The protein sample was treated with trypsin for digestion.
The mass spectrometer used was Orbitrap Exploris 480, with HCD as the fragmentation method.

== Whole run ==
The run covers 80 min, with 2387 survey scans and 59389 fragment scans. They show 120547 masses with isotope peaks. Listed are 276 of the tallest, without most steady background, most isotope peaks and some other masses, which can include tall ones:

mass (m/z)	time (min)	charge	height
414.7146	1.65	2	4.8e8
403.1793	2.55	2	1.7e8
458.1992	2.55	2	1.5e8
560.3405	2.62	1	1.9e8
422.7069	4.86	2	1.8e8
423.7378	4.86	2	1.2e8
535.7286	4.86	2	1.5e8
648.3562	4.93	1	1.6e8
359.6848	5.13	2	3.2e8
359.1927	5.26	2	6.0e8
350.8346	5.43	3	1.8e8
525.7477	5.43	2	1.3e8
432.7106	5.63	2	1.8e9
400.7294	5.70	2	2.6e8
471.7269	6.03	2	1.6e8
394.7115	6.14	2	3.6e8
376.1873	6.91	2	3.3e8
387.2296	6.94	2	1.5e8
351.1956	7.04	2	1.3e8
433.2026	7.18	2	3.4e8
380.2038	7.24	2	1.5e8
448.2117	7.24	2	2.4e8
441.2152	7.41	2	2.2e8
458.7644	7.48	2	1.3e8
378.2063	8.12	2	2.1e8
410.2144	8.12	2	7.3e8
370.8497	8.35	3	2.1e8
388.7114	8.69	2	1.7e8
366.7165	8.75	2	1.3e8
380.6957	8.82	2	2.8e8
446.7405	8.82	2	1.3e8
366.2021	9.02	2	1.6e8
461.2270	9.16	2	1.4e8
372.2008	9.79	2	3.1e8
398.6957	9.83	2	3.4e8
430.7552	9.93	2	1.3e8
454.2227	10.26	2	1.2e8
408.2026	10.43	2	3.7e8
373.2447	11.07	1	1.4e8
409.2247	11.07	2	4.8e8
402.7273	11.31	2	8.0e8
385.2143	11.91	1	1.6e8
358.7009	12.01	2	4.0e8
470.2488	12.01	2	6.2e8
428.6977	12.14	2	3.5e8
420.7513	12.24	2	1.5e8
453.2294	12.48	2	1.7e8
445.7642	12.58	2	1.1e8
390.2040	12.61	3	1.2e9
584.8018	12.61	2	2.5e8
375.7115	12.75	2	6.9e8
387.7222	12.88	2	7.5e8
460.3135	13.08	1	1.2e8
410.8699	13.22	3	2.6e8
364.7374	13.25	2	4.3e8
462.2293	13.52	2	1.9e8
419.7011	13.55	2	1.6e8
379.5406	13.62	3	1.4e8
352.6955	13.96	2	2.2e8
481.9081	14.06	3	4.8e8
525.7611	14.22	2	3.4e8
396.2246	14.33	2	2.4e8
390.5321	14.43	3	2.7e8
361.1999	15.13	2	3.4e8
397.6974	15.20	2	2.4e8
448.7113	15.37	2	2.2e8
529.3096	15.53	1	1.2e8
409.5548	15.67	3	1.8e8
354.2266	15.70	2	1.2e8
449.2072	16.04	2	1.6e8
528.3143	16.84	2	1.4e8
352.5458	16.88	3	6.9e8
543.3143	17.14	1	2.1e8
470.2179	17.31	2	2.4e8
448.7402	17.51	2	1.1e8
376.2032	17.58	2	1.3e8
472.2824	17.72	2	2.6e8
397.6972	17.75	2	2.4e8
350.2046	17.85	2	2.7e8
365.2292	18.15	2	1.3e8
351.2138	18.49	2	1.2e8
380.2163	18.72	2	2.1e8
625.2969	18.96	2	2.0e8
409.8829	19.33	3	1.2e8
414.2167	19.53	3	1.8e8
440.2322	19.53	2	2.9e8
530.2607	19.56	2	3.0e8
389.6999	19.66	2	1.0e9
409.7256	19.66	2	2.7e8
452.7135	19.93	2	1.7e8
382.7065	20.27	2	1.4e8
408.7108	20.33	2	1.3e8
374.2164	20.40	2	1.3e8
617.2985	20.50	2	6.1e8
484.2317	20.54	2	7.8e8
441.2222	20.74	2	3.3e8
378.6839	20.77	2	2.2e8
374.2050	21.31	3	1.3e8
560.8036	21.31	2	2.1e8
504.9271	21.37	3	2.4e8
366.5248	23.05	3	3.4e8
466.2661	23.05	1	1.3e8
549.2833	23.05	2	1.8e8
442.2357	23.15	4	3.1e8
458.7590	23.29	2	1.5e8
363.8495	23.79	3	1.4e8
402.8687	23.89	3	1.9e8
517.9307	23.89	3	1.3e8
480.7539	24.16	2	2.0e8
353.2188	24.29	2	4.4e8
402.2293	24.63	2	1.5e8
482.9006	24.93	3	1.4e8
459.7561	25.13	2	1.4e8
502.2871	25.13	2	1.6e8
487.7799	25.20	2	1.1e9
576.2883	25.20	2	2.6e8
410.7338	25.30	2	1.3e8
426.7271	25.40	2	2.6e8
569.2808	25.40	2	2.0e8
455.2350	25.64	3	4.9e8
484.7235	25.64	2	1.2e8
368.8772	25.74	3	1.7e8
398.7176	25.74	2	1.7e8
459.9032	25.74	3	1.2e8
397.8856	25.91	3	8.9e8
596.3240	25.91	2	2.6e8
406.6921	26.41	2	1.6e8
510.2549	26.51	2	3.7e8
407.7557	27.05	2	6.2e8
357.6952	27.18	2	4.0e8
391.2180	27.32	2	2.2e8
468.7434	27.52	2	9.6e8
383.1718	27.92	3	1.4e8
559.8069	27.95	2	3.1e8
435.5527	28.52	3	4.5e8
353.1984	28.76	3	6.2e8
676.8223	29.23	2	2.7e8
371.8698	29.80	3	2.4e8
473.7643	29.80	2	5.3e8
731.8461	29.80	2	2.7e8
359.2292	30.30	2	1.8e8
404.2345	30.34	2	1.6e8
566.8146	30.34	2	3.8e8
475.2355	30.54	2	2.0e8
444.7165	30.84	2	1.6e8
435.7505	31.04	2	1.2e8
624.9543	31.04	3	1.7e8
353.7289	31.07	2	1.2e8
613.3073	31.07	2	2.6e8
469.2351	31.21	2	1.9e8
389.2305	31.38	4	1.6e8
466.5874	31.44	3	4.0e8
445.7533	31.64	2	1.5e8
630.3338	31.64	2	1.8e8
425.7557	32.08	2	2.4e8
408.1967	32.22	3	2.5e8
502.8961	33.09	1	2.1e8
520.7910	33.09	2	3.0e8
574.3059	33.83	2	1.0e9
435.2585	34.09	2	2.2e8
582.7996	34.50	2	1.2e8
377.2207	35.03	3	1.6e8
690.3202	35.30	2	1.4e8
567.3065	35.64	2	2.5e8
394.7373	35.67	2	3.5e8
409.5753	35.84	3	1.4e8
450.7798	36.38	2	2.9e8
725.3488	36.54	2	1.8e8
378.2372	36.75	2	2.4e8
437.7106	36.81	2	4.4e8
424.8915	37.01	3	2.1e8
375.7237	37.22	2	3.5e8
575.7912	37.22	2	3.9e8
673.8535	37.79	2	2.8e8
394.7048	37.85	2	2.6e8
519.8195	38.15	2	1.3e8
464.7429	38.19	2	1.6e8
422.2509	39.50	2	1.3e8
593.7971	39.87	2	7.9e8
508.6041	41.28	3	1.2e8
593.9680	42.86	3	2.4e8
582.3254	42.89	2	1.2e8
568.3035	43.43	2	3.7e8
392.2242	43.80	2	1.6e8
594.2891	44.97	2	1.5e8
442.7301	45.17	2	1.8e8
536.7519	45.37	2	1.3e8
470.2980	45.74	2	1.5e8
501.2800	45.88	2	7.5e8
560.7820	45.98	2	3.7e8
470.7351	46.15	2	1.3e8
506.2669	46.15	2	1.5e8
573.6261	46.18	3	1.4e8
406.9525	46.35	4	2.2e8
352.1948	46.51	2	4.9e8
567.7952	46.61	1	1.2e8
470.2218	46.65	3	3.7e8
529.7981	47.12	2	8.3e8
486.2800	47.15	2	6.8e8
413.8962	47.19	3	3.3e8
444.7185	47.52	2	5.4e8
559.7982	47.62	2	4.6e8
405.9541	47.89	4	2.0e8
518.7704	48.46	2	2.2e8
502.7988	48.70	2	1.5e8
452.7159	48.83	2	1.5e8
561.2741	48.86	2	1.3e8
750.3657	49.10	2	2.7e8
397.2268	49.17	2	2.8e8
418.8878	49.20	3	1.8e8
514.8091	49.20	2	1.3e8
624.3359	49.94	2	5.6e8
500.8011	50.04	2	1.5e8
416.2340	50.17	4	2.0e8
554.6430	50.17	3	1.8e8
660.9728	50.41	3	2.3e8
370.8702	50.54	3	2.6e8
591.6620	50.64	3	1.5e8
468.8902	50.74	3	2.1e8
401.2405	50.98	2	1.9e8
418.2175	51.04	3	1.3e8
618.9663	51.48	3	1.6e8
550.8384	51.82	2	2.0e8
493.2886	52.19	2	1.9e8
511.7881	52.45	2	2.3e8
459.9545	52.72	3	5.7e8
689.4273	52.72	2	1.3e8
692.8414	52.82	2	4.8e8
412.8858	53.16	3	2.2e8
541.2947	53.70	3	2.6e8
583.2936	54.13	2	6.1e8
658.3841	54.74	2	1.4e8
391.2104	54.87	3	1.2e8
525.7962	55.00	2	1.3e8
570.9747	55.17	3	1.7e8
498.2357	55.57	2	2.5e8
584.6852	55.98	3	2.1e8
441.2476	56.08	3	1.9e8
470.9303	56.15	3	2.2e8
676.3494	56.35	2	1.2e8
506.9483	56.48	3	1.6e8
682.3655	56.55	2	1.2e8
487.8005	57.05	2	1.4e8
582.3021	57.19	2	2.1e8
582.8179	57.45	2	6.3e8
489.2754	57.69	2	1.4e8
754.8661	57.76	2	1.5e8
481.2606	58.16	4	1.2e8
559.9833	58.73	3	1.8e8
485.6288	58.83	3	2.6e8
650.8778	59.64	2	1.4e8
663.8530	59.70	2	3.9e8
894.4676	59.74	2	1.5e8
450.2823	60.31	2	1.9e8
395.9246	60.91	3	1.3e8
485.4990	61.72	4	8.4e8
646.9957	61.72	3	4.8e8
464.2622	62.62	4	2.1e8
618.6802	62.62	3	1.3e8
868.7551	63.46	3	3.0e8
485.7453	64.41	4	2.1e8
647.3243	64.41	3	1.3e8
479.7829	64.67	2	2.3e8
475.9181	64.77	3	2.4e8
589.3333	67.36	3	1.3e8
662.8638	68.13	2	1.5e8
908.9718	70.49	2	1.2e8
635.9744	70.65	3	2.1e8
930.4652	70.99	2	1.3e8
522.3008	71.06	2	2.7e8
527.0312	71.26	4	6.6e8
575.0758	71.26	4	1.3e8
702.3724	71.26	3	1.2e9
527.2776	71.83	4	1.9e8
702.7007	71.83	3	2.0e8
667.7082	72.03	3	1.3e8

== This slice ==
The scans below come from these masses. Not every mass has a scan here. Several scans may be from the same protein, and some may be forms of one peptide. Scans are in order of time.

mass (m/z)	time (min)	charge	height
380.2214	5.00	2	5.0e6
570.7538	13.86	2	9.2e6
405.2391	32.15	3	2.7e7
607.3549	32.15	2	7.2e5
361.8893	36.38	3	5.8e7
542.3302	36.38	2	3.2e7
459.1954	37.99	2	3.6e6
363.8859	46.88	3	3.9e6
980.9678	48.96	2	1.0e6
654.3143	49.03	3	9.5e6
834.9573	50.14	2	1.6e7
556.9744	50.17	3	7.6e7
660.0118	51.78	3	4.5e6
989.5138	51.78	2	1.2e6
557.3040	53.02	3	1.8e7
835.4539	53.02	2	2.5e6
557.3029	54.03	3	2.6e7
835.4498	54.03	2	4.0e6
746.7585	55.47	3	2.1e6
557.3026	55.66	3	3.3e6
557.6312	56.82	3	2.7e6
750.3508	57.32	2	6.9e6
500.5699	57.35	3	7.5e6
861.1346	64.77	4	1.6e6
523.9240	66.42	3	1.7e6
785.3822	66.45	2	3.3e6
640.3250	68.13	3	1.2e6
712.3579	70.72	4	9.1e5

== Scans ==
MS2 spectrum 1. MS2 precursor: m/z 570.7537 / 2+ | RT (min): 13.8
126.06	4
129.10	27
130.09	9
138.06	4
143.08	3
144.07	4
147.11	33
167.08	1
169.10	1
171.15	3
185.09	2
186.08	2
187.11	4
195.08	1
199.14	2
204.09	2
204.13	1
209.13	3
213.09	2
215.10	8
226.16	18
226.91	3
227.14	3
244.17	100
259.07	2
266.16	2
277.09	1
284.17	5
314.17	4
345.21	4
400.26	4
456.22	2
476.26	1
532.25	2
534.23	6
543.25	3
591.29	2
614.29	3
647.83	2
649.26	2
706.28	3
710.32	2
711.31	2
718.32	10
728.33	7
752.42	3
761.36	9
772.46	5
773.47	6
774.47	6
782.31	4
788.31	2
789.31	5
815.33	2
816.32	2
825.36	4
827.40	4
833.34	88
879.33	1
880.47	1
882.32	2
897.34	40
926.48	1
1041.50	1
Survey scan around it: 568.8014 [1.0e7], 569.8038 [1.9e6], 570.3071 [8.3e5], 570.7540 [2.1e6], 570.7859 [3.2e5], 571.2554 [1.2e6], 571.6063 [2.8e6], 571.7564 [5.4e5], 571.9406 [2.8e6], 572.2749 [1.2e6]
Best candidate: TM(+15.99)DRFDDPK - low
Fragment matches: y1-18 at 129.10; y1-17 at 130.09; y1 at 147.11; b2-64 at 185.09; y2-18 at 226.16; y2-17 at 227.14; y2 at 244.17; y4-18 at 456.22; internal DRFD at 534.23; b6-64 at 718.32; b6 at 782.31; b7-64 at 833.34; b7-18 at 879.33; b7 at 897.34

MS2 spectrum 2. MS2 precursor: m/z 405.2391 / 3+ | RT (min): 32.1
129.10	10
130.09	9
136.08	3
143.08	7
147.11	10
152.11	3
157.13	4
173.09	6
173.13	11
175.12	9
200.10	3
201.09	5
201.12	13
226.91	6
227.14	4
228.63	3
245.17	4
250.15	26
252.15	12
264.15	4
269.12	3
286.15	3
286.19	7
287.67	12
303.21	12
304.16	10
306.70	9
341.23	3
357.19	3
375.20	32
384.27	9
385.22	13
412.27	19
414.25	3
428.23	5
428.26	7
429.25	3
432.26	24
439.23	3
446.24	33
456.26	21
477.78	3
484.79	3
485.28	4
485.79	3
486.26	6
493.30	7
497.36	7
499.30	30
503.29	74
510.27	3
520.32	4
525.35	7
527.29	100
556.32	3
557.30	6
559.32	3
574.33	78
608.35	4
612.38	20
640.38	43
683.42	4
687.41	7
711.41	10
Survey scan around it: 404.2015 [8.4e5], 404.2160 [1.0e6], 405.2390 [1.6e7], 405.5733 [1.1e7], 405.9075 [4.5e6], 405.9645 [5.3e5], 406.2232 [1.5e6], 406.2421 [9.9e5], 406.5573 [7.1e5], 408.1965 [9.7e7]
Best candidate: DIRAALAAERK - high
Fragment matches: y1-18 at 129.10; y1-17 at 130.09; internal AA at 143.08; y1 at 147.11; y2^2 at 152.11; internal AE-28 at 173.09; internal AE at 201.09; a2 at 201.12; b4^2 at 228.63; y4^2 at 252.15; b5^2 at 264.15; internal ER at 286.15; y2-17 at 286.19; y5^2 at 287.67; y2 at 303.21; internal IRA at 341.23; internal AER at 357.19; b3 at 385.22; internal IRAA at 412.27; y3-18 at 414.25; internal AAER at 428.23; a4 at 428.26; y3 at 432.26; b4-17 at 439.23; b4 at 456.26; y9-17^2 at 484.79; y4-18 at 485.28; y4-17 at 486.26; y9^2 at 493.30; a5 at 499.30; y4 at 503.29; b5-17 at 510.27; b5 at 527.29; y5-18 at 556.32; y5-17 at 557.30; y5 at 574.33; a6 at 612.38; b6 at 640.38; a7 at 683.42; y6 at 687.41; b7 at 711.41

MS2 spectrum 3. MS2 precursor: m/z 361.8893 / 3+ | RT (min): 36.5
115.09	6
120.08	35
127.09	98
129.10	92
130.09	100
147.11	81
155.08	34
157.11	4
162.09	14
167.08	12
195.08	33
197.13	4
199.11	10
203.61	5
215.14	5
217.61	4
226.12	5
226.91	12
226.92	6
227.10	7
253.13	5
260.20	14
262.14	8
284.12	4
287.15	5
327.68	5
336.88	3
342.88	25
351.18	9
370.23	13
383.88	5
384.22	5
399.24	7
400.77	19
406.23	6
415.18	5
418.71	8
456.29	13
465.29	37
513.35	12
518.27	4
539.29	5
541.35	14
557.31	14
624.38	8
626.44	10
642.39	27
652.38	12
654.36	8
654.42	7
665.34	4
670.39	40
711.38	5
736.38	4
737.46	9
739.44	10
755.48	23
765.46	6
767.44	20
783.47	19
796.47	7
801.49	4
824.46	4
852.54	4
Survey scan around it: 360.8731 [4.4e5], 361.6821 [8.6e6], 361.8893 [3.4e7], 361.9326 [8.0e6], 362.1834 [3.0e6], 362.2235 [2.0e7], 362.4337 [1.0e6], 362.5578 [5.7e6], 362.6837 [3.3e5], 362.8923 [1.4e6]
Best candidate: GPEIRTGLIK - high
Fragment matches: a2 at 127.09; y1-18 at 129.10; y1-17 at 130.09; y1 at 147.11; b2 at 155.08; internal PE-28 at 199.11; internal PE at 227.10; y2 at 260.20; b3 at 284.12; b6^2 at 327.68; y9^3 at 342.88; internal EIR at 399.24; y7^2 at 400.77; y8-18^2 at 456.29; y8^2 at 465.29; b7 at 711.38; a8 at 796.47; b8 at 824.46

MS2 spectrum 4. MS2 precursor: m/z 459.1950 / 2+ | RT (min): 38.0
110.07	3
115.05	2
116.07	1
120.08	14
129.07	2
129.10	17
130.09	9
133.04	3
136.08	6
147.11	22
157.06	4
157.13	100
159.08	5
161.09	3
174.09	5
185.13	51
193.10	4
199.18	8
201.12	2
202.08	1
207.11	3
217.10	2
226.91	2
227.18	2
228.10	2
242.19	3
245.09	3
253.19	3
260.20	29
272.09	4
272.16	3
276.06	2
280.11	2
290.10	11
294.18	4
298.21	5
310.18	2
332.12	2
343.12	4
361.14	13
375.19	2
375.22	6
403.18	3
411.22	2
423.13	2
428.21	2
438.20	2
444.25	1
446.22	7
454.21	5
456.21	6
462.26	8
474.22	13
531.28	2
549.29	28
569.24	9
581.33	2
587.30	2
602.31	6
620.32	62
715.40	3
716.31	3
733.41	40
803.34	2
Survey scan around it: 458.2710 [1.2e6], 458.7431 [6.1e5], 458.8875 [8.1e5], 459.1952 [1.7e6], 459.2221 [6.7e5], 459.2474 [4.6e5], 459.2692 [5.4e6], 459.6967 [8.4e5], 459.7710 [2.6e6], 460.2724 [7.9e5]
Best candidate: NSFDC(+57.02)FK - fairly high
Fragment matches: immonium F at 120.08; y1-18 at 129.10; y1-17 at 130.09; immonium C(cam) at 133.04; y1 at 147.11; a2 at 174.09; b2 at 202.08; y2 at 294.18; b3-17 at 332.12; y3 at 454.21; y4 at 569.24; y5 at 716.31; y6 at 803.34

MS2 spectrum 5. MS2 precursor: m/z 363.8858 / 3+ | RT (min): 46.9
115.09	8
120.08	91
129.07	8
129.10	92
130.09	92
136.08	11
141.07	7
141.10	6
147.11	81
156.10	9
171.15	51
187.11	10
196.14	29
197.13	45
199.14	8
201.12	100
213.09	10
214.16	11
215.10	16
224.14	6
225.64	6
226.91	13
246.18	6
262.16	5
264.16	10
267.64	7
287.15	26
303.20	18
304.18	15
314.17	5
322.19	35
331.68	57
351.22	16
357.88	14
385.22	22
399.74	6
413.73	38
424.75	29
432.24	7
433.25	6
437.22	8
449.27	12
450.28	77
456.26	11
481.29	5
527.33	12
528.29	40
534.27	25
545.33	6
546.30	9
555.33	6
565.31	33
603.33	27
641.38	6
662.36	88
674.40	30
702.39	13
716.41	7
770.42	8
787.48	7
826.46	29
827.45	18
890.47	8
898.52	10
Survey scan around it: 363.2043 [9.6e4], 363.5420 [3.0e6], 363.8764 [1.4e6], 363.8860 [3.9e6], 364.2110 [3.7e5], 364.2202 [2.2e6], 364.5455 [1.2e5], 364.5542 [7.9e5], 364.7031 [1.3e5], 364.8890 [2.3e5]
Best candidate: QLFRIEGVK - high
Fragment matches: immonium F at 120.08; y1-18 at 129.10; y1-17 at 130.09; y1 at 147.11; a2 at 214.16; b2-18 at 224.14; y2 at 246.18; b4-18^2 at 264.16; y3 at 303.20; y6^2 at 351.22; prec-18^3 at 357.88; b6-18^2 at 385.22; b7-18^2 at 413.73; y7^2 at 424.75; y4 at 432.24; internal RIEG at 456.26; y8^2 at 481.29; b4-17 at 528.29; b4 at 545.33; internal FRIE at 546.30; b5-17 at 641.38; b6-17 at 770.42; b7-18 at 826.46; b7-17 at 827.45

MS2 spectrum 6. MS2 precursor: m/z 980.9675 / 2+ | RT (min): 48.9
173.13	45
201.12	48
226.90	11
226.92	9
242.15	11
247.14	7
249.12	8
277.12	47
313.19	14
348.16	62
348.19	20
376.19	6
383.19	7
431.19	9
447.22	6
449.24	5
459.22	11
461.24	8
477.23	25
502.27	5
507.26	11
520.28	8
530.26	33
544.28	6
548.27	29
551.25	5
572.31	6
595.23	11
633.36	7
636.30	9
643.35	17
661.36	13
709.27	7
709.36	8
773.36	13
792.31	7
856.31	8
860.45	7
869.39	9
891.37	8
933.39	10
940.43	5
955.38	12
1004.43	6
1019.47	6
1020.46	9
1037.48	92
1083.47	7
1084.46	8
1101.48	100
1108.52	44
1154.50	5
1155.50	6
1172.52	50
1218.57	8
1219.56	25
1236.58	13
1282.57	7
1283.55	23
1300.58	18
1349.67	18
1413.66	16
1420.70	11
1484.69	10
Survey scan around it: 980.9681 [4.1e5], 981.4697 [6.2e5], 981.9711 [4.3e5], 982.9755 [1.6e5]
Best candidate: TVFEALQAPAC(+57.02)HENM(+15.99)VK - high
Fragment matches: a2 at 173.13; b2 at 201.12; internal LQ at 242.15; internal VF at 247.14; internal FE-28 at 249.12; internal FE at 277.12; internal ALQ at 313.19; internal FEA at 348.16; b3 at 348.19; y3-17 at 376.19; internal VFEA at 447.22; a4 at 449.24; b4-18 at 459.22; internal FEAL at 461.24; b4 at 477.23; y4 at 507.26; a5 at 520.28; b5-18 at 530.26; b5 at 548.27; y9^2 at 551.25; y5-64 at 572.31; internal PAC(+57.02)HE at 595.23; a6 at 633.36; y5 at 636.30; b6-18 at 643.35; b6 at 661.36; internal PAC(+57.02)HEN at 709.27; y6-64 at 709.36; y6 at 773.36; b8 at 860.45; y7-64 at 869.39; y7 at 933.39; y8-64 at 940.43; y8 at 1004.43; y9-64 at 1037.48; y9-18 at 1083.47; y9-17 at 1084.46; y9 at 1101.48; y10-64 at 1108.52; y10-18 at 1154.50; y10-18 iso1 at 1155.50; y10 at 1172.52; y11-64 at 1236.58; y11-18 at 1282.57; y11-17 at 1283.55; y11 at 1300.58; y12-64 at 1349.67; y12 at 1413.66; y13-64 at 1420.70; y13 at 1484.69

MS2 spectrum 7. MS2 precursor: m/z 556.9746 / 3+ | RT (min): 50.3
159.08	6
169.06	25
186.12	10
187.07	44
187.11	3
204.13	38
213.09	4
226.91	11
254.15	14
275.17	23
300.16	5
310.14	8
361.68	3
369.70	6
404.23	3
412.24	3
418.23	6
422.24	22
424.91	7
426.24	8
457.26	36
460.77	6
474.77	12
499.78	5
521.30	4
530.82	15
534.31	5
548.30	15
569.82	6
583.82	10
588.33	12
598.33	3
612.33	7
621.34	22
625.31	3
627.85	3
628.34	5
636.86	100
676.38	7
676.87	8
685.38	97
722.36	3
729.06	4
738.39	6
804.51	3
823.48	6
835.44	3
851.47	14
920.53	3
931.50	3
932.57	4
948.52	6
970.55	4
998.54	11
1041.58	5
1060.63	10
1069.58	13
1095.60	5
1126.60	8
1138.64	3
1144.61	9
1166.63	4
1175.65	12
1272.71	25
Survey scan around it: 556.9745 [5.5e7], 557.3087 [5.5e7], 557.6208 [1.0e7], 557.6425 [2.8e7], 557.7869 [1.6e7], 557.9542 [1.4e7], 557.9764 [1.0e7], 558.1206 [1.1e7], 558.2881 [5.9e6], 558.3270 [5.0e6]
Best candidate: EGIPPDQQRLIFAGK - high
Fragment matches: a2 at 159.08; b2-18 at 169.06; y2-18 at 186.12; b2 at 187.07; y2-17 at 187.11; y2 at 204.13; internal PD at 213.09; y3 at 275.17; b3 at 300.16; internal PPD at 310.14; y4-18 at 404.23; y4 at 422.24; y12^3 at 457.26; y9^2 at 530.82; y10^2 at 588.33; internal PDQQR at 625.31; y11-18^2 at 627.85; y11-17^2 at 628.34; y11^2 at 636.86; y12-18^2 at 676.38; y12-17^2 at 676.87; y12^2 at 685.38; internal PPDQQR at 722.36; internal PDQQRL at 738.39; y7 at 804.51; y8 at 932.57; y9 at 1060.63; y10 at 1175.65; y11 at 1272.71

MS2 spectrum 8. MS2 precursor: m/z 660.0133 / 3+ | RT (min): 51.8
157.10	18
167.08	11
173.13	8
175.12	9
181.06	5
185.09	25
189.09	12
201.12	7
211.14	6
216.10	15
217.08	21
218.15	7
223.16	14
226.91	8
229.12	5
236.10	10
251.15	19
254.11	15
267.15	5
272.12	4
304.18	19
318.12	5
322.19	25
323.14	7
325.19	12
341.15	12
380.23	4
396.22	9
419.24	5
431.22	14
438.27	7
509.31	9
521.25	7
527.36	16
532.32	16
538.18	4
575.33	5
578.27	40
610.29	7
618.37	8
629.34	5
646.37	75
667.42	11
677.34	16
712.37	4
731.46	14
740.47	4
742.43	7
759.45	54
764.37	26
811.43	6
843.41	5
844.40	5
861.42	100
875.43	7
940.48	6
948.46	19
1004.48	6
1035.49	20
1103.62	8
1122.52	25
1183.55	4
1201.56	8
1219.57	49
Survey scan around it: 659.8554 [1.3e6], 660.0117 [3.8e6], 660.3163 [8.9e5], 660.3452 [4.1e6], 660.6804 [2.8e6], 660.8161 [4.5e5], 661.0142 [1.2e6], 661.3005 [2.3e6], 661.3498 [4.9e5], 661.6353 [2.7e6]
Best candidate: HIAPLNLPSSSPSVGSVC(+57.02)R - high
Fragment matches: internal VG at 157.10; internal PS-18 at 167.08; y1 at 175.12; internal PS at 185.09; internal PL at 211.14; a2 at 223.16; b2 at 251.15; internal PSS-18 at 254.11; internal PSS at 272.12; b3-18 at 304.18; y2-17 at 318.12; b3 at 322.19; internal PLN at 325.19; b7^2 at 380.23; internal APLN at 396.22; b4 at 419.24; y8^2 at 431.22; internal PLNL at 438.27; y4 at 521.25; b5 at 532.32; y5 at 578.27; y12^2 at 610.29; a6 at 618.37; b6-17 at 629.34; b6 at 646.37; y6 at 677.34; a7 at 731.46; b7-17 at 742.43; b7 at 759.45; y7 at 764.37; y8-18 at 843.41; y8-17 at 844.40; y8 at 861.42; y9 at 948.46; y10 at 1035.49; y11 at 1122.52; y12-18 at 1201.56; y12 at 1219.57

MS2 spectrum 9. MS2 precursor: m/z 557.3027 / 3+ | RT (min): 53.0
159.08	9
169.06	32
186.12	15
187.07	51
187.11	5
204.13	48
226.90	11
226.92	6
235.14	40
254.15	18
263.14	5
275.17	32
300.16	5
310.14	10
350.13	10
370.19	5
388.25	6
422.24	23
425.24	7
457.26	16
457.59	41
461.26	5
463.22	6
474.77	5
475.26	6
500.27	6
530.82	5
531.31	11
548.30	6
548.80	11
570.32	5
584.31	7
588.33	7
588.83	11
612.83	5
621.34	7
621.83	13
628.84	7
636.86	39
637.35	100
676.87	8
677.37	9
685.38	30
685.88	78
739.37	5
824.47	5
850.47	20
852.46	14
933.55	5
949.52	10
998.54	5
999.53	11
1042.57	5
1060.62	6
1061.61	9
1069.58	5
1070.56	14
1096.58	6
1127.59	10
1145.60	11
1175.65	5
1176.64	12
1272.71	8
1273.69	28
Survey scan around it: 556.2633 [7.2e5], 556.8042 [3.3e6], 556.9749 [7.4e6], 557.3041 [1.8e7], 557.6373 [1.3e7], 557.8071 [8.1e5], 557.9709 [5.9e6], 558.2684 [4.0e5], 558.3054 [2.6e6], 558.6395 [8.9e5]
Against scan 7, the neutral mass is about 0.98 Da heavier. Recurring here: scan 7's b2, b3, y2, y3 and y4. Shifted by that mass, divided by the ion's charge: that scan's y8 to 933.55, y9 to 1061.61, y9^2 to 531.31, y10 to 1176.64, y10^2 to 588.83.
Best candidate: EGIPPDQQ(+0.98)RLIFAGK - medium or EGIPPDQ(+0.98)QRLIFAGK - very low
Too few site-determining ions to place the modification firmly.
Fragment matches under the best match: a2 at 159.08; b2-18 at 169.06; y2-18 at 186.12; b2 at 187.07; y2-17 at 187.11; y2 at 204.13; y3 at 275.17; b3 at 300.16; internal PPD at 310.14; y4 at 422.24; y12^3 at 457.59; y9^2 at 531.31; y10^2 at 588.83; y11-17^2 at 628.84; y11^2 at 637.35; y12-18^2 at 676.87; y12-17^2 at 677.37; y12^2 at 685.88; internal PDQQ(+0.98)RL at 739.37; y8 at 933.55; y9 at 1061.61; y10 at 1176.64; y11 at 1273.69

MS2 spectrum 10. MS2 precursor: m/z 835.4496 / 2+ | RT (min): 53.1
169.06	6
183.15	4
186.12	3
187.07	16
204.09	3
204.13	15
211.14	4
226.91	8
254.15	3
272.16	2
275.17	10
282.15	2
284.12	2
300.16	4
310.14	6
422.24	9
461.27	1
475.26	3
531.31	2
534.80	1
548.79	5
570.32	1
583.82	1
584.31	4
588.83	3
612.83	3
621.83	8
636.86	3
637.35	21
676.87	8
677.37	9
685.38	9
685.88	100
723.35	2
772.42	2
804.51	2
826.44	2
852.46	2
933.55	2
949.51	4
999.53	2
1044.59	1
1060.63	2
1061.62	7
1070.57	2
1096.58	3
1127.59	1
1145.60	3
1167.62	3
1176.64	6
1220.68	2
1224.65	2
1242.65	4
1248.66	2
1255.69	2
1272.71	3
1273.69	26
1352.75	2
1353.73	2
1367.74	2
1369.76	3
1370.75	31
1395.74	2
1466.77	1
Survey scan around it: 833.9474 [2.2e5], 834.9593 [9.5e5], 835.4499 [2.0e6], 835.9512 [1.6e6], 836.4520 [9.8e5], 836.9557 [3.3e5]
Compared with scan 7, this peptide measures about 0.98 Da heavier. Recurring here: scan 7's b2, b3, y2, y3, y4 and y7. Moved by the same mass, divided by the ion's charge: scan 7's y8 to 933.55, y9 to 1061.62, y9^2 to 531.31, y10 to 1176.64, y10^2 to 588.83.
Best candidate: EGIPPDQQ(+0.98)RLIFAGK - fairly high
Fragment matches: b2-18 at 169.06; internal IP-28 at 183.15; y2-18 at 186.12; b2 at 187.07; y2 at 204.13; internal IP at 211.14; a3 at 272.16; y3 at 275.17; b3-18 at 282.15; b3 at 300.16; internal PPD at 310.14; y4 at 422.24; y9^2 at 531.31; y10^2 at 588.83; y11^2 at 637.35; y12-18^2 at 676.87; y12-17^2 at 677.37; y12^2 at 685.88; internal PPDQQ(+0.98)R at 723.35; y7 at 804.51; prec-18^2 at 826.44; y8 at 933.55; y9-17 at 1044.59; y9 at 1061.62; y10 at 1176.64; a11 at 1220.68; b11 at 1248.66; y11-18 at 1255.69; y11 at 1273.69; y12-18 at 1352.75; y12-17 at 1353.73; a12 at 1367.74; y12 at 1370.75; b12 at 1395.74; b13 at 1466.77

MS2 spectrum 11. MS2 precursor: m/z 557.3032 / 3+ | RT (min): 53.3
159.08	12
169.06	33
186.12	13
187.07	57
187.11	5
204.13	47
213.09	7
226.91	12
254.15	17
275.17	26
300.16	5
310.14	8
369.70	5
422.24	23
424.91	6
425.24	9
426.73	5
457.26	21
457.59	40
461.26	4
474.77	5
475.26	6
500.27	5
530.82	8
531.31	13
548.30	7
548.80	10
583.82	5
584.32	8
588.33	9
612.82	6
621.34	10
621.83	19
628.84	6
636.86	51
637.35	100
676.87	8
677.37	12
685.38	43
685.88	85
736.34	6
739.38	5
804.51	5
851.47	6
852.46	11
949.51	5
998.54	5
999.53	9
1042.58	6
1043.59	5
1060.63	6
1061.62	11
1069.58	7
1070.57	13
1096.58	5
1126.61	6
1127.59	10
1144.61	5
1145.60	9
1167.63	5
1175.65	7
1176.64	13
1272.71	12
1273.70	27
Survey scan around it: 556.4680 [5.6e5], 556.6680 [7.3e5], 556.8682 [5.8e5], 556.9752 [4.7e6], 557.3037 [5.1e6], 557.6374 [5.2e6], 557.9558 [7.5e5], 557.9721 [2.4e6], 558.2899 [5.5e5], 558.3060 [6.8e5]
The same neutral mass as scan 10, in a different charge state and at about the same time. A modification may sit on another residue here, which would move the fragments between the two sites. Shared peaks include scan 10's y4, y7, y9, y9^2, y10, y11, y11^2 and y12^2.
Best candidate: EGIPPDQ(+0.98)QRLIFAGK - low or EGIPPDQQ(+0.98)RLIFAGK - very low
Too few site-determining ions to place the modification firmly.
Fragment matches under the best match: a2 at 159.08; b2-18 at 169.06; y2-18 at 186.12; b2 at 187.07; y2-17 at 187.11; y2 at 204.13; internal PD at 213.09; y3 at 275.17; b3 at 300.16; internal PPD at 310.14; y4 at 422.24; y12^3 at 457.59; y9^2 at 531.31; y11-17^2 at 628.84; y11^2 at 637.35; y12-18^2 at 676.87; y12-17^2 at 677.37; y12^2 at 685.88; internal PDQ(+0.98)QRL at 739.38; y7 at 804.51; y9 at 1061.62; y10 at 1176.64; y11 at 1273.70

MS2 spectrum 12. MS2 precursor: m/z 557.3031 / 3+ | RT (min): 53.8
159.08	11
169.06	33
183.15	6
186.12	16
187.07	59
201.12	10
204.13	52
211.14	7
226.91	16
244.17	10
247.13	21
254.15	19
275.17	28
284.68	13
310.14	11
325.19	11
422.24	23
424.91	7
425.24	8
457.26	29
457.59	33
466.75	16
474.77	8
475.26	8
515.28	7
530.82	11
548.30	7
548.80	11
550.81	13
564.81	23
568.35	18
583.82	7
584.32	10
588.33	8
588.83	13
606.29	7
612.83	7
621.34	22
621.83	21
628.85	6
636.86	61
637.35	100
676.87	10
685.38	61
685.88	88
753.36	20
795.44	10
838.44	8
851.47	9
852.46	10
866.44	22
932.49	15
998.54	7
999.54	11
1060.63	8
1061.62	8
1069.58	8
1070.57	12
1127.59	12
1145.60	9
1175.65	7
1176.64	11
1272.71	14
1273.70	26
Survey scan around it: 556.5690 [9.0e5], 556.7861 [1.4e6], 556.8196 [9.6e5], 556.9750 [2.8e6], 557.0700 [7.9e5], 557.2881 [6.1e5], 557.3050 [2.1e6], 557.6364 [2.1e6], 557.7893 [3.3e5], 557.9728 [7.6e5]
Best candidate: EGIPPDQ(+0.98)QRLIFAGK - low or EGIPPDQQ(+0.98)RLIFAGK - low
Too few site-determining ions to place the modification firmly.
Fragment matches under the best match: a2 at 159.08; b2-18 at 169.06; y2-18 at 186.12; b2 at 187.07; y2 at 204.13; y3 at 275.17; internal PPD at 310.14; y4 at 422.24; y12^3 at 457.59; y10^2 at 588.83; y11-17^2 at 628.85; y11^2 at 637.35; y12-18^2 at 676.87; y12^2 at 685.88; y9 at 1061.62; y10 at 1176.64; y11 at 1273.70

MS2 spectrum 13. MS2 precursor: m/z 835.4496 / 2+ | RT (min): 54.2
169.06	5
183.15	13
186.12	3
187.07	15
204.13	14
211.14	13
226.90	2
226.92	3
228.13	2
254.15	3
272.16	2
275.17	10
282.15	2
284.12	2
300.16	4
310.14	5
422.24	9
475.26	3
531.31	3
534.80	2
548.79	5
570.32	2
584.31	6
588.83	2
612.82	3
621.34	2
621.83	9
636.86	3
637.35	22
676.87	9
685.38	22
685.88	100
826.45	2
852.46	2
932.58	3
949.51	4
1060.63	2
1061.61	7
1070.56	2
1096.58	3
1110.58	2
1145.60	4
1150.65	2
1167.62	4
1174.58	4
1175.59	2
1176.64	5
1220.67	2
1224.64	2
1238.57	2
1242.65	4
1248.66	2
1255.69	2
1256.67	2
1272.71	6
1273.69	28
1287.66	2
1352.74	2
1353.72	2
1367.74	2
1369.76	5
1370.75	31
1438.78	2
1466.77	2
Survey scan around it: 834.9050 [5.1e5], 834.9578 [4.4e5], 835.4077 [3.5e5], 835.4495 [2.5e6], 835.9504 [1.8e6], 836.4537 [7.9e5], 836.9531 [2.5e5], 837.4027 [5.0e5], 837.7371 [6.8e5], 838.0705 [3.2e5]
Same precursor as scan 10. A modification may sit on another residue here, which would move the fragments between the two sites. Recurring here: that scan's y9, y9^2, y10, y10^2, y11, y11^2, y12 and y12^2.
Best candidate: EGIPPDQ(+0.98)QRLIFAGK - fairly high or EGIPPDQQ(+0.98)RLIFAGK - very low
Too few site-determining ions to place the modification firmly.
Fragment matches under the best match: b2-18 at 169.06; internal IP-28 at 183.15; y2-18 at 186.12; b2 at 187.07; y2 at 204.13; internal IP at 211.14; a3 at 272.16; y3 at 275.17; b3-18 at 282.15; b3 at 300.16; internal PPD at 310.14; y4 at 422.24; y9^2 at 531.31; y10^2 at 588.83; y11^2 at 637.35; y12-18^2 at 676.87; y12^2 at 685.88; prec-18^2 at 826.45; y8 at 932.58; y9 at 1061.61; y10 at 1176.64; a11 at 1220.67; b11 at 1248.66; y11-18 at 1255.69; y11-17 at 1256.67; y11 at 1273.69; y12-18 at 1352.74; y12-17 at 1353.72; y12 at 1370.75; a13 at 1438.78; b13 at 1466.77

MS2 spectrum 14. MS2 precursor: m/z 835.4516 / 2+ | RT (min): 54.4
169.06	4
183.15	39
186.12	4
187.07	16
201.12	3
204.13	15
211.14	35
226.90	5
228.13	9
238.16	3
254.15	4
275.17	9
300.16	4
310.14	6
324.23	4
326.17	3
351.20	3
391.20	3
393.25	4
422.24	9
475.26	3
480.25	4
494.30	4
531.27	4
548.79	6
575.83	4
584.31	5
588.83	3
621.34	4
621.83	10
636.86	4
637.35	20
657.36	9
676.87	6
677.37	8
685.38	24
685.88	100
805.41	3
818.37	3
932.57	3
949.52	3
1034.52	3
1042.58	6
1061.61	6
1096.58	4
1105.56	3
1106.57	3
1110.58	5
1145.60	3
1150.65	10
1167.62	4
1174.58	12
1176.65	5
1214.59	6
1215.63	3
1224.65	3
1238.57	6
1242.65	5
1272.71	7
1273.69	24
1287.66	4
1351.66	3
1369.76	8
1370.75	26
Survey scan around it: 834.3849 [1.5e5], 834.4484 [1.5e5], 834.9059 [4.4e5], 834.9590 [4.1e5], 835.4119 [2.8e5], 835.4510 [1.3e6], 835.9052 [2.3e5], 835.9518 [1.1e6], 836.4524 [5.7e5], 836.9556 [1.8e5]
Same precursor as scan 10. A modification may sit on another residue here, which would move the fragments between the two sites. Recurring here: that scan's y4, y9, y10, y10^2, y11, y11^2, y12 and y12^2.
Best candidate: EGIPPDQ(+0.98)QRLIFAGK - fairly high
Fragment matches: b2-18 at 169.06; internal IP-28 at 183.15; y2-18 at 186.12; b2 at 187.07; y2 at 204.13; internal IP at 211.14; y3 at 275.17; b3 at 300.16; internal PPD at 310.14; y4 at 422.24; y10^2 at 588.83; y11^2 at 637.35; y12-18^2 at 676.87; y12-17^2 at 677.37; y12^2 at 685.88; y8 at 932.57; y9 at 1061.61; y10 at 1176.65; y11 at 1273.69; y12 at 1370.75

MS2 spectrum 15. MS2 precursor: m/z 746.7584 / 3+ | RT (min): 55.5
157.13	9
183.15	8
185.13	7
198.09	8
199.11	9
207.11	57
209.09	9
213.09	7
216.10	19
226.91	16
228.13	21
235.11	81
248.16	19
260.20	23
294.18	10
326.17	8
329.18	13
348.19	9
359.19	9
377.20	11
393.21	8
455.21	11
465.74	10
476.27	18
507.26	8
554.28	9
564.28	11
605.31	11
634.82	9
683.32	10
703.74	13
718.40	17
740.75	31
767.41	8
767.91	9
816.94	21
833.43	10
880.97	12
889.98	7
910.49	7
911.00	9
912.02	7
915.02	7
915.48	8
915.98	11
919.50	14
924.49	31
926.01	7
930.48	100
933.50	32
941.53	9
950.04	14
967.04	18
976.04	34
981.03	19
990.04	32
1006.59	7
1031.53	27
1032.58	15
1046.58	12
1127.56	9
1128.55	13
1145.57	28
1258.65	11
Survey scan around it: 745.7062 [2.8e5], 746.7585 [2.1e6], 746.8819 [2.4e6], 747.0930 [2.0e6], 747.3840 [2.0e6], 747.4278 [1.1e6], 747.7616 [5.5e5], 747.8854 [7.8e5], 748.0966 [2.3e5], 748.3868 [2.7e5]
Best candidate: EPIAASTNRGKDLIGVQN(+0.98)LLK - very low or EPIAASTNRGKDLIGVQ(+0.98)NLLK - very low or EPIAASTN(+0.98)RGKDLIGVQNLLK - very low
Too few site-determining ions to place the modification firmly.
Fragment matches under the best match: a2 at 199.11; b2-18 at 209.09; y2 at 260.20; b4-18 at 393.21; y20^3 at 703.74; prec-18^3 at 740.75; b18-18^2 at 924.49; b18^2 at 933.50; y18-17^2 at 941.53; y18^2 at 950.04; b19-18^2 at 981.03; b19^2 at 990.04; y19^2 at 1006.59; b20^2 at 1046.58

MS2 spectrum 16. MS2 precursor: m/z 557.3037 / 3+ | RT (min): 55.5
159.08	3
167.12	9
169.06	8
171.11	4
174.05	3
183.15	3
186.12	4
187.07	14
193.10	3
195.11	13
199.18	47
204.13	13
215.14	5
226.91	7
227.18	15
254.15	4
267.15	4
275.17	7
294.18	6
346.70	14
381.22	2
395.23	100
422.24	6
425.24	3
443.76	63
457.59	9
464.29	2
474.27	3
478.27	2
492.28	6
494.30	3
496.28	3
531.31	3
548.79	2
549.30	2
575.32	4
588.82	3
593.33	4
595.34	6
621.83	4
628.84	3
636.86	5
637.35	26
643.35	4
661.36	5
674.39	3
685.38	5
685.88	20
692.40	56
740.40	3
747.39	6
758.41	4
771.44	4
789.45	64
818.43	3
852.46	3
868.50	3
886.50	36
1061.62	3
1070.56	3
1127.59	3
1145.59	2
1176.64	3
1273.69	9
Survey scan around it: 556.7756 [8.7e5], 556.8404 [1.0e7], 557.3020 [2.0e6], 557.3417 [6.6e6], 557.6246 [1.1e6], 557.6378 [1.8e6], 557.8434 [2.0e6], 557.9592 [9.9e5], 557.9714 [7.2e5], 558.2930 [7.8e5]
The same neutral mass as scan 14, in a different charge state. Shared peaks include that scan's y3, y4, y9, y10, y10^2, y11, y11^2 and y12^2.
Best candidate: EGIPPDQ(+0.98)QRLIFAGK - low or EGIPPDQQ(+0.98)RLIFAGK - low
Too few site-determining ions to place the modification firmly.
Fragment matches under the best match: a2 at 159.08; b2-18 at 169.06; y2-18 at 186.12; b2 at 187.07; y2 at 204.13; y3 at 275.17; y4 at 422.24; y12^3 at 457.59; y9^2 at 531.31; y10^2 at 588.82; y11-17^2 at 628.84; y11^2 at 637.35; y12^2 at 685.88; y9 at 1061.62; y10 at 1176.64; y11 at 1273.69

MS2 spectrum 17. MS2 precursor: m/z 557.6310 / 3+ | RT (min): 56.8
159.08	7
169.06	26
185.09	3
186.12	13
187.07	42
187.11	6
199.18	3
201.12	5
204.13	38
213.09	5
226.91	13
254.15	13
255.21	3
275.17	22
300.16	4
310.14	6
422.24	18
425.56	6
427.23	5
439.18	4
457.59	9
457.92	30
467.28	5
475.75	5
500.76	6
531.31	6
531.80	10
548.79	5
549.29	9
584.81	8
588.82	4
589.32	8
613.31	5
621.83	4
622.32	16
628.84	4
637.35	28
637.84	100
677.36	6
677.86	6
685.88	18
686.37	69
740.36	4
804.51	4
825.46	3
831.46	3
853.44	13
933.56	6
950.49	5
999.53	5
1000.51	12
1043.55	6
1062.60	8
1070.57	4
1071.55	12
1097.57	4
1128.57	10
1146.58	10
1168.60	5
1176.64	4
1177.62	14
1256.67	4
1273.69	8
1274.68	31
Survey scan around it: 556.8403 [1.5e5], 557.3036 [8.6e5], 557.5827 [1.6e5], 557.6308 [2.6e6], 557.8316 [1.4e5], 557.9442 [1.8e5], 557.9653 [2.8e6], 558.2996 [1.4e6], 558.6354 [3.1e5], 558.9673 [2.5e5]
Relative to scan 14, this peptide measures about 0.98 Da heavier. Recurring here: that scan's b2, b3, y2, y3 and y4. Shifted by that mass, divided by the ion's charge: that scan's y8 to 933.56, y9 to 1062.60, y10 to 1177.62, y10^2 to 589.32, y11 to 1274.68.
Best candidate: EGIPPDQ(+0.98)Q(+0.98)RLIFAGK - high
Fragment matches: a2 at 159.08; b2-18 at 169.06; internal PD-28 at 185.09; y2-18 at 186.12; b2 at 187.07; y2-17 at 187.11; y2 at 204.13; internal PD at 213.09; y3 at 275.17; b3 at 300.16; internal PPD at 310.14; y4 at 422.24; internal PPDQ(+0.98) at 439.18; y12^3 at 457.92; y8^2 at 467.28; y9^2 at 531.80; y10^2 at 589.32; y11-18^2 at 628.84; y11^2 at 637.84; y12-18^2 at 677.36; y12-17^2 at 677.86; y12^2 at 686.37; internal PDQ(+0.98)Q(+0.98)RL at 740.36; y7 at 804.51; y8 at 933.56; y9 at 1062.60; y10 at 1177.62; y11-18 at 1256.67; y11 at 1274.68

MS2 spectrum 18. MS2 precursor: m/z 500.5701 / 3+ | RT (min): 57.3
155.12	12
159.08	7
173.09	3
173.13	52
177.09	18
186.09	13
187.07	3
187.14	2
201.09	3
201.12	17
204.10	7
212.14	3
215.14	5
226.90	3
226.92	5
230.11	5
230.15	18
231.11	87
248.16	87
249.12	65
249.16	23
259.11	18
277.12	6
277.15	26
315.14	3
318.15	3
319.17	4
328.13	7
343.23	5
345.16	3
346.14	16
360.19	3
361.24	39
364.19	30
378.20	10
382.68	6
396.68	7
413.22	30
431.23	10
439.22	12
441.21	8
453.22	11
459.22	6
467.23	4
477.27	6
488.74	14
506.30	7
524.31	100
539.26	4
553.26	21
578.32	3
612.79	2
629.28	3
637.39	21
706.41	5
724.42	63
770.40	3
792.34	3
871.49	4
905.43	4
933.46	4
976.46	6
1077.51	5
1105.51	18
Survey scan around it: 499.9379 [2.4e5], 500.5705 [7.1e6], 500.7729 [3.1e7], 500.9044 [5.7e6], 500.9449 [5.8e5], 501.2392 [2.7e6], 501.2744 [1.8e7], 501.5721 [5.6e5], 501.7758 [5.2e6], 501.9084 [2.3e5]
Best candidate: GDYHRYLAEFATG - medium
Fragment matches: y2-18 at 159.08; y2 at 177.09; y3-18 at 230.11; b5^2 at 315.14; b6^2 at 396.68; b7^2 at 453.22; b8^2 at 488.74; b9^2 at 553.26; b5 at 629.28; b6 at 792.34; b7 at 905.43; b8 at 976.46; a9 at 1077.51; b9 at 1105.51

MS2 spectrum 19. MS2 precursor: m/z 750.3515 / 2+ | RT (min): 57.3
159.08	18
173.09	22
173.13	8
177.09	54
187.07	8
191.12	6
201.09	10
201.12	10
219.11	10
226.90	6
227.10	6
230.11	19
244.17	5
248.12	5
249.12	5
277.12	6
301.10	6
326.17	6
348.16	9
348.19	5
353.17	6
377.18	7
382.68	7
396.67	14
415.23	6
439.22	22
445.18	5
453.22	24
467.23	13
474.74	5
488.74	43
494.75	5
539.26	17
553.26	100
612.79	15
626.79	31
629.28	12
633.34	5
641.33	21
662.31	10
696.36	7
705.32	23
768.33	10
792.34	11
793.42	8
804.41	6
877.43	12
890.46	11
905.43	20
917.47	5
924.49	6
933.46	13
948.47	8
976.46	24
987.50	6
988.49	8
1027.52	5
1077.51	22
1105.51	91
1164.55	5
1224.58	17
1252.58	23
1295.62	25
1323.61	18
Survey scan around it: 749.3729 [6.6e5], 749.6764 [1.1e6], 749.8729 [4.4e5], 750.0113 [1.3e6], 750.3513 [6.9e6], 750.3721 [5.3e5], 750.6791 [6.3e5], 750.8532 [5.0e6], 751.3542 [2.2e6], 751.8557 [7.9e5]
Best candidate: GDYHRYLAEFATG - high
Fragment matches: y2-18 at 159.08; internal AT at 173.09; y2 at 177.09; internal FA-28 at 191.12; internal AE at 201.09; internal FA at 219.11; y3-18 at 230.11; y3 at 248.12; internal EF-28 at 249.12; internal EF at 277.12; internal AEF at 348.16; internal YLA at 348.19; y4-18 at 377.18; b6^2 at 396.67; b7^2 at 453.22; b8^2 at 488.74; b9^2 at 553.26; b10^2 at 626.79; b5 at 629.28; b11^2 at 662.31; b6 at 792.34; a7 at 877.43; b7 at 905.43; a8 at 948.47; b8 at 976.46; y9 at 1027.52; a9 at 1077.51; b9 at 1105.51; a10 at 1224.58; b10 at 1252.58; a11 at 1295.62; b11 at 1323.61

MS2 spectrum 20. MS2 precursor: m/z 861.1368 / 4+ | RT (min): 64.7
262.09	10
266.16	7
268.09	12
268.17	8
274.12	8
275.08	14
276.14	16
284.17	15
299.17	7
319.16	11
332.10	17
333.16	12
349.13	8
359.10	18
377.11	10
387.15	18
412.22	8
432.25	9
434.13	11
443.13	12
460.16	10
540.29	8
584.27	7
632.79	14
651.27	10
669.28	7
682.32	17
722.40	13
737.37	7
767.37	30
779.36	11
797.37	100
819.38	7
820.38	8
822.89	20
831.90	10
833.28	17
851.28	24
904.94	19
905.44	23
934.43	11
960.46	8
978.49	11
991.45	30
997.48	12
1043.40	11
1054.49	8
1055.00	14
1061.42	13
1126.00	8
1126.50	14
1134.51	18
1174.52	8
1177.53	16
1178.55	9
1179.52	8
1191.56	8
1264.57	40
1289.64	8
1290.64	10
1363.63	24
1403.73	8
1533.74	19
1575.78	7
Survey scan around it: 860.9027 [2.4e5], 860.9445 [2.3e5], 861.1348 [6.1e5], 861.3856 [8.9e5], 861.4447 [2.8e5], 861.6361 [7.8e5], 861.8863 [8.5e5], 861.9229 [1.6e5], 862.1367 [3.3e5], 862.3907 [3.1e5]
Best candidate: DTC(+57.02)TGDSGGPLIC(+57.02)NGQFQGIVSWGHPC(+57.02)GQAHK - high
Fragment matches: internal TC(+57.02) at 262.09; y2-18 at 266.16; internal GPL at 268.17; internal IC(+57.02) at 274.12; internal C(+57.02)N at 275.08; internal QF at 276.14; y2 at 284.17; internal QGI at 299.17; internal C(+57.02)NG at 332.10; internal GQF at 333.16; b3-18 at 359.10; b3 at 377.11; internal C(+57.02)TGD at 434.13; internal C(+57.02)NGQ at 460.16; y5 at 540.29; y11^2 at 632.79; internal PC(+57.02)GQAH at 651.27; y12^2 at 682.32; y14^2 at 767.37; y7 at 797.37; y15-17^2 at 822.89; b9-18 at 833.28; b9 at 851.28; y16^2 at 904.94; y16^2 iso1 at 905.44; y8 at 934.43; y17-17^2 at 960.46; y9 at 991.45; y18^2 at 997.48; b11-18 at 1043.40; y19^2 at 1054.49; y19^2 iso1 at 1055.00; b11 at 1061.42; y20-17^2 at 1126.00; y20-17^2 iso1 at 1126.50; y20^2 at 1134.51; b12 at 1174.52; y10 at 1177.53; y11 at 1264.57; y12 at 1363.63; y14 at 1533.74

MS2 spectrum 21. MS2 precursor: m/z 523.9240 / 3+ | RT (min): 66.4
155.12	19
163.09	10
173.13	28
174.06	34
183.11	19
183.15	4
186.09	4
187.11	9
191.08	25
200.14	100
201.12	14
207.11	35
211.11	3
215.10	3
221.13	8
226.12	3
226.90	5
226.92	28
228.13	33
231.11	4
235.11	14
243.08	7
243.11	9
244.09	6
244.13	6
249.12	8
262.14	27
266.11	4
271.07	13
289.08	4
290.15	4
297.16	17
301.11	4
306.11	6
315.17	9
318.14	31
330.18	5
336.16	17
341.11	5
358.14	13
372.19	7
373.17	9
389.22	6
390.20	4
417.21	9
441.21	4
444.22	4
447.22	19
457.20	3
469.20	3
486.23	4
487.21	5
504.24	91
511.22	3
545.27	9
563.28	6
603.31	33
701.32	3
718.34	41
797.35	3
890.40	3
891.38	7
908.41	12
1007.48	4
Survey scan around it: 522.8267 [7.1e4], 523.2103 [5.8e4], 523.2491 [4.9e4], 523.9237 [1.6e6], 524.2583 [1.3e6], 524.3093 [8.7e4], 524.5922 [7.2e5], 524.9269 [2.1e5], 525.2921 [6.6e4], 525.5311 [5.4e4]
Best candidate: NISFTVW(+3.99)DVGGQDK - fairly high
Fragment matches: internal IS-28 at 173.13; internal IS-18 at 183.11; internal GQ at 186.09; internal DV-28 at 187.11; a2 at 200.14; internal IS at 201.12; internal SF-28 at 207.11; b2-17 at 211.11; internal DV at 215.10; internal FT-28 at 221.13; b2 at 228.13; internal FT-18 at 231.11; internal SF at 235.11; internal GGQ at 243.11; internal QD at 244.09; y2-18 at 244.13; internal FT at 249.12; y2 at 262.14; internal VW(+3.99) at 290.15; b3-18 at 297.16; internal GQD at 301.11; internal W(+3.99)D at 306.11; b3 at 315.17; internal SFT-18 at 318.14; internal SFT at 336.16; internal GGQD at 358.14; y3-18 at 372.19; y3-17 at 373.17; y3 at 390.20; b4-18 at 444.22; y4 at 447.22; y5-18 at 486.23; y5-17 at 487.21; y5 at 504.24; b5-18 at 545.27; b5 at 563.28; y6 at 603.31; y7-17 at 701.32; y7 at 718.34; y8-18 at 890.40; y8-17 at 891.38; y8 at 908.41; y9 at 1007.48

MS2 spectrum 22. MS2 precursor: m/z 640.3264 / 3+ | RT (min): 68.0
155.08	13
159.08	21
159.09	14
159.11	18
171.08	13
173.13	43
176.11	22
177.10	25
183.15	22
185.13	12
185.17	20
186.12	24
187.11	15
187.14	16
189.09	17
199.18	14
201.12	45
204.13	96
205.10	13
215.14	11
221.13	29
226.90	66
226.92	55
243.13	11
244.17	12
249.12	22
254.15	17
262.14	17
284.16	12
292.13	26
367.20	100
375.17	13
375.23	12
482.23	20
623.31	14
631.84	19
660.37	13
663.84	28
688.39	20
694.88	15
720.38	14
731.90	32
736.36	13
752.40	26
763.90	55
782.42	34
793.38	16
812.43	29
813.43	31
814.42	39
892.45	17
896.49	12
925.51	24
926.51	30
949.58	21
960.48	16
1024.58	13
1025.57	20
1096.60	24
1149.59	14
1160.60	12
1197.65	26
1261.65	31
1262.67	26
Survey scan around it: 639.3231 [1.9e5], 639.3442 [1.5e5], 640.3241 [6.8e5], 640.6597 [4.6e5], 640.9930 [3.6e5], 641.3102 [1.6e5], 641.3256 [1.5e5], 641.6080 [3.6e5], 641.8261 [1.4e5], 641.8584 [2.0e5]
Best candidate: SGFTSLLM(+15.99)ERLSVDYGK - fairly high
Fragment matches: y2-18 at 186.12; y2-17 at 187.11; y2 at 204.13; b3 at 292.13; y3 at 367.20; b4-18 at 375.17; y4 at 482.23; y11-64^2 at 631.84; y11^2 at 663.84; y12-64^2 at 688.39; y12^2 at 720.38; y13-64^2 at 731.90; y13^2 at 763.90; y14-64^2 at 782.42; y14^2 at 814.42; y10-64 at 1149.59; y11-64 at 1262.67

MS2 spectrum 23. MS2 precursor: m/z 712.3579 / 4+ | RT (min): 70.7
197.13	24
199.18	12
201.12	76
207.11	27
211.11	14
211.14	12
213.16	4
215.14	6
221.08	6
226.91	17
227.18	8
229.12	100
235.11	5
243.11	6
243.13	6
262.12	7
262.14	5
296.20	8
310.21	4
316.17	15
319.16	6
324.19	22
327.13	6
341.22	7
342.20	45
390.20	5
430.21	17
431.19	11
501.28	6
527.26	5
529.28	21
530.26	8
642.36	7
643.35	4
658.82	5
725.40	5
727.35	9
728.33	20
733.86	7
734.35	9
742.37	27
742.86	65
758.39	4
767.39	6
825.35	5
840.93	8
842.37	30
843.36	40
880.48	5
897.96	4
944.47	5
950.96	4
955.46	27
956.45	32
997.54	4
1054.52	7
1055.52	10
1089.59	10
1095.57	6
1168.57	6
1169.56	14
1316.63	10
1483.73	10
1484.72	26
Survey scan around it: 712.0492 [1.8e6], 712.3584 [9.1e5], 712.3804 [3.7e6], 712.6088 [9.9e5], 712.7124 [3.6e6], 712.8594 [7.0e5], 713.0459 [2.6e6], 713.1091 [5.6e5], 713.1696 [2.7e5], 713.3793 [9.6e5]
Best candidate: not identified

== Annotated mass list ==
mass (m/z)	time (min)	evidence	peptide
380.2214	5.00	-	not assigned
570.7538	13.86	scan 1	TM(+15.99)DRFDDPK (uncertain)
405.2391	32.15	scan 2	DIRAALAAERK
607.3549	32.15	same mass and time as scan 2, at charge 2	DIRAALAAERK
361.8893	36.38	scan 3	GPEIRTGLIK
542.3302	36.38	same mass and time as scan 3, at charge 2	GPEIRTGLIK
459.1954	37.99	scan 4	NSFDC(+57.02)FK
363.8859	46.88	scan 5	QLFRIEGVK
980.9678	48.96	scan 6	TVFEALQAPAC(+57.02)HENM(+15.99)VK
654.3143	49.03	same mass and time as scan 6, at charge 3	TVFEALQAPAC(+57.02)HENM(+15.99)VK
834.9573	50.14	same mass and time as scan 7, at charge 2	EGIPPDQQRLIFAGK
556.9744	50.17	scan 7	EGIPPDQQRLIFAGK
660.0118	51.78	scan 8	HIAPLNLPSSSPSVGSVC(+57.02)R
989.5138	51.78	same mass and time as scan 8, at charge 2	HIAPLNLPSSSPSVGSVC(+57.02)R
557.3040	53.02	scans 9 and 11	EGIPPDQQ(+0.98)RLIFAGK (site uncertain)
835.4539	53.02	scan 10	EGIPPDQQ(+0.98)RLIFAGK
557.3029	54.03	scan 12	EGIPPDQ(+0.98)QRLIFAGK (site uncertain)
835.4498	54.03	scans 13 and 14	EGIPPDQ(+0.98)QRLIFAGK
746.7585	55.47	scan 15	EPIAASTNRGKDLIGVQN(+0.98)LLK (only a guess)
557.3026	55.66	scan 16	EGIPPDQ(+0.98)QRLIFAGK (site uncertain)
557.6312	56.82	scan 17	EGIPPDQ(+0.98)Q(+0.98)RLIFAGK
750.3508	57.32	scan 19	GDYHRYLAEFATG
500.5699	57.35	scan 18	GDYHRYLAEFATG (uncertain)
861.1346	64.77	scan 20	DTC(+57.02)TGDSGGPLIC(+57.02)NGQFQGIVSWGHPC(+57.02)GQAHK
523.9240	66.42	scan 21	NISFTVW(+3.99)DVGGQDK
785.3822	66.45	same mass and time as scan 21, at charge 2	NISFTVW(+3.99)DVGGQDK
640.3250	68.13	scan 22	SGFTSLLM(+15.99)ERLSVDYGK
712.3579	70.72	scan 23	not assigned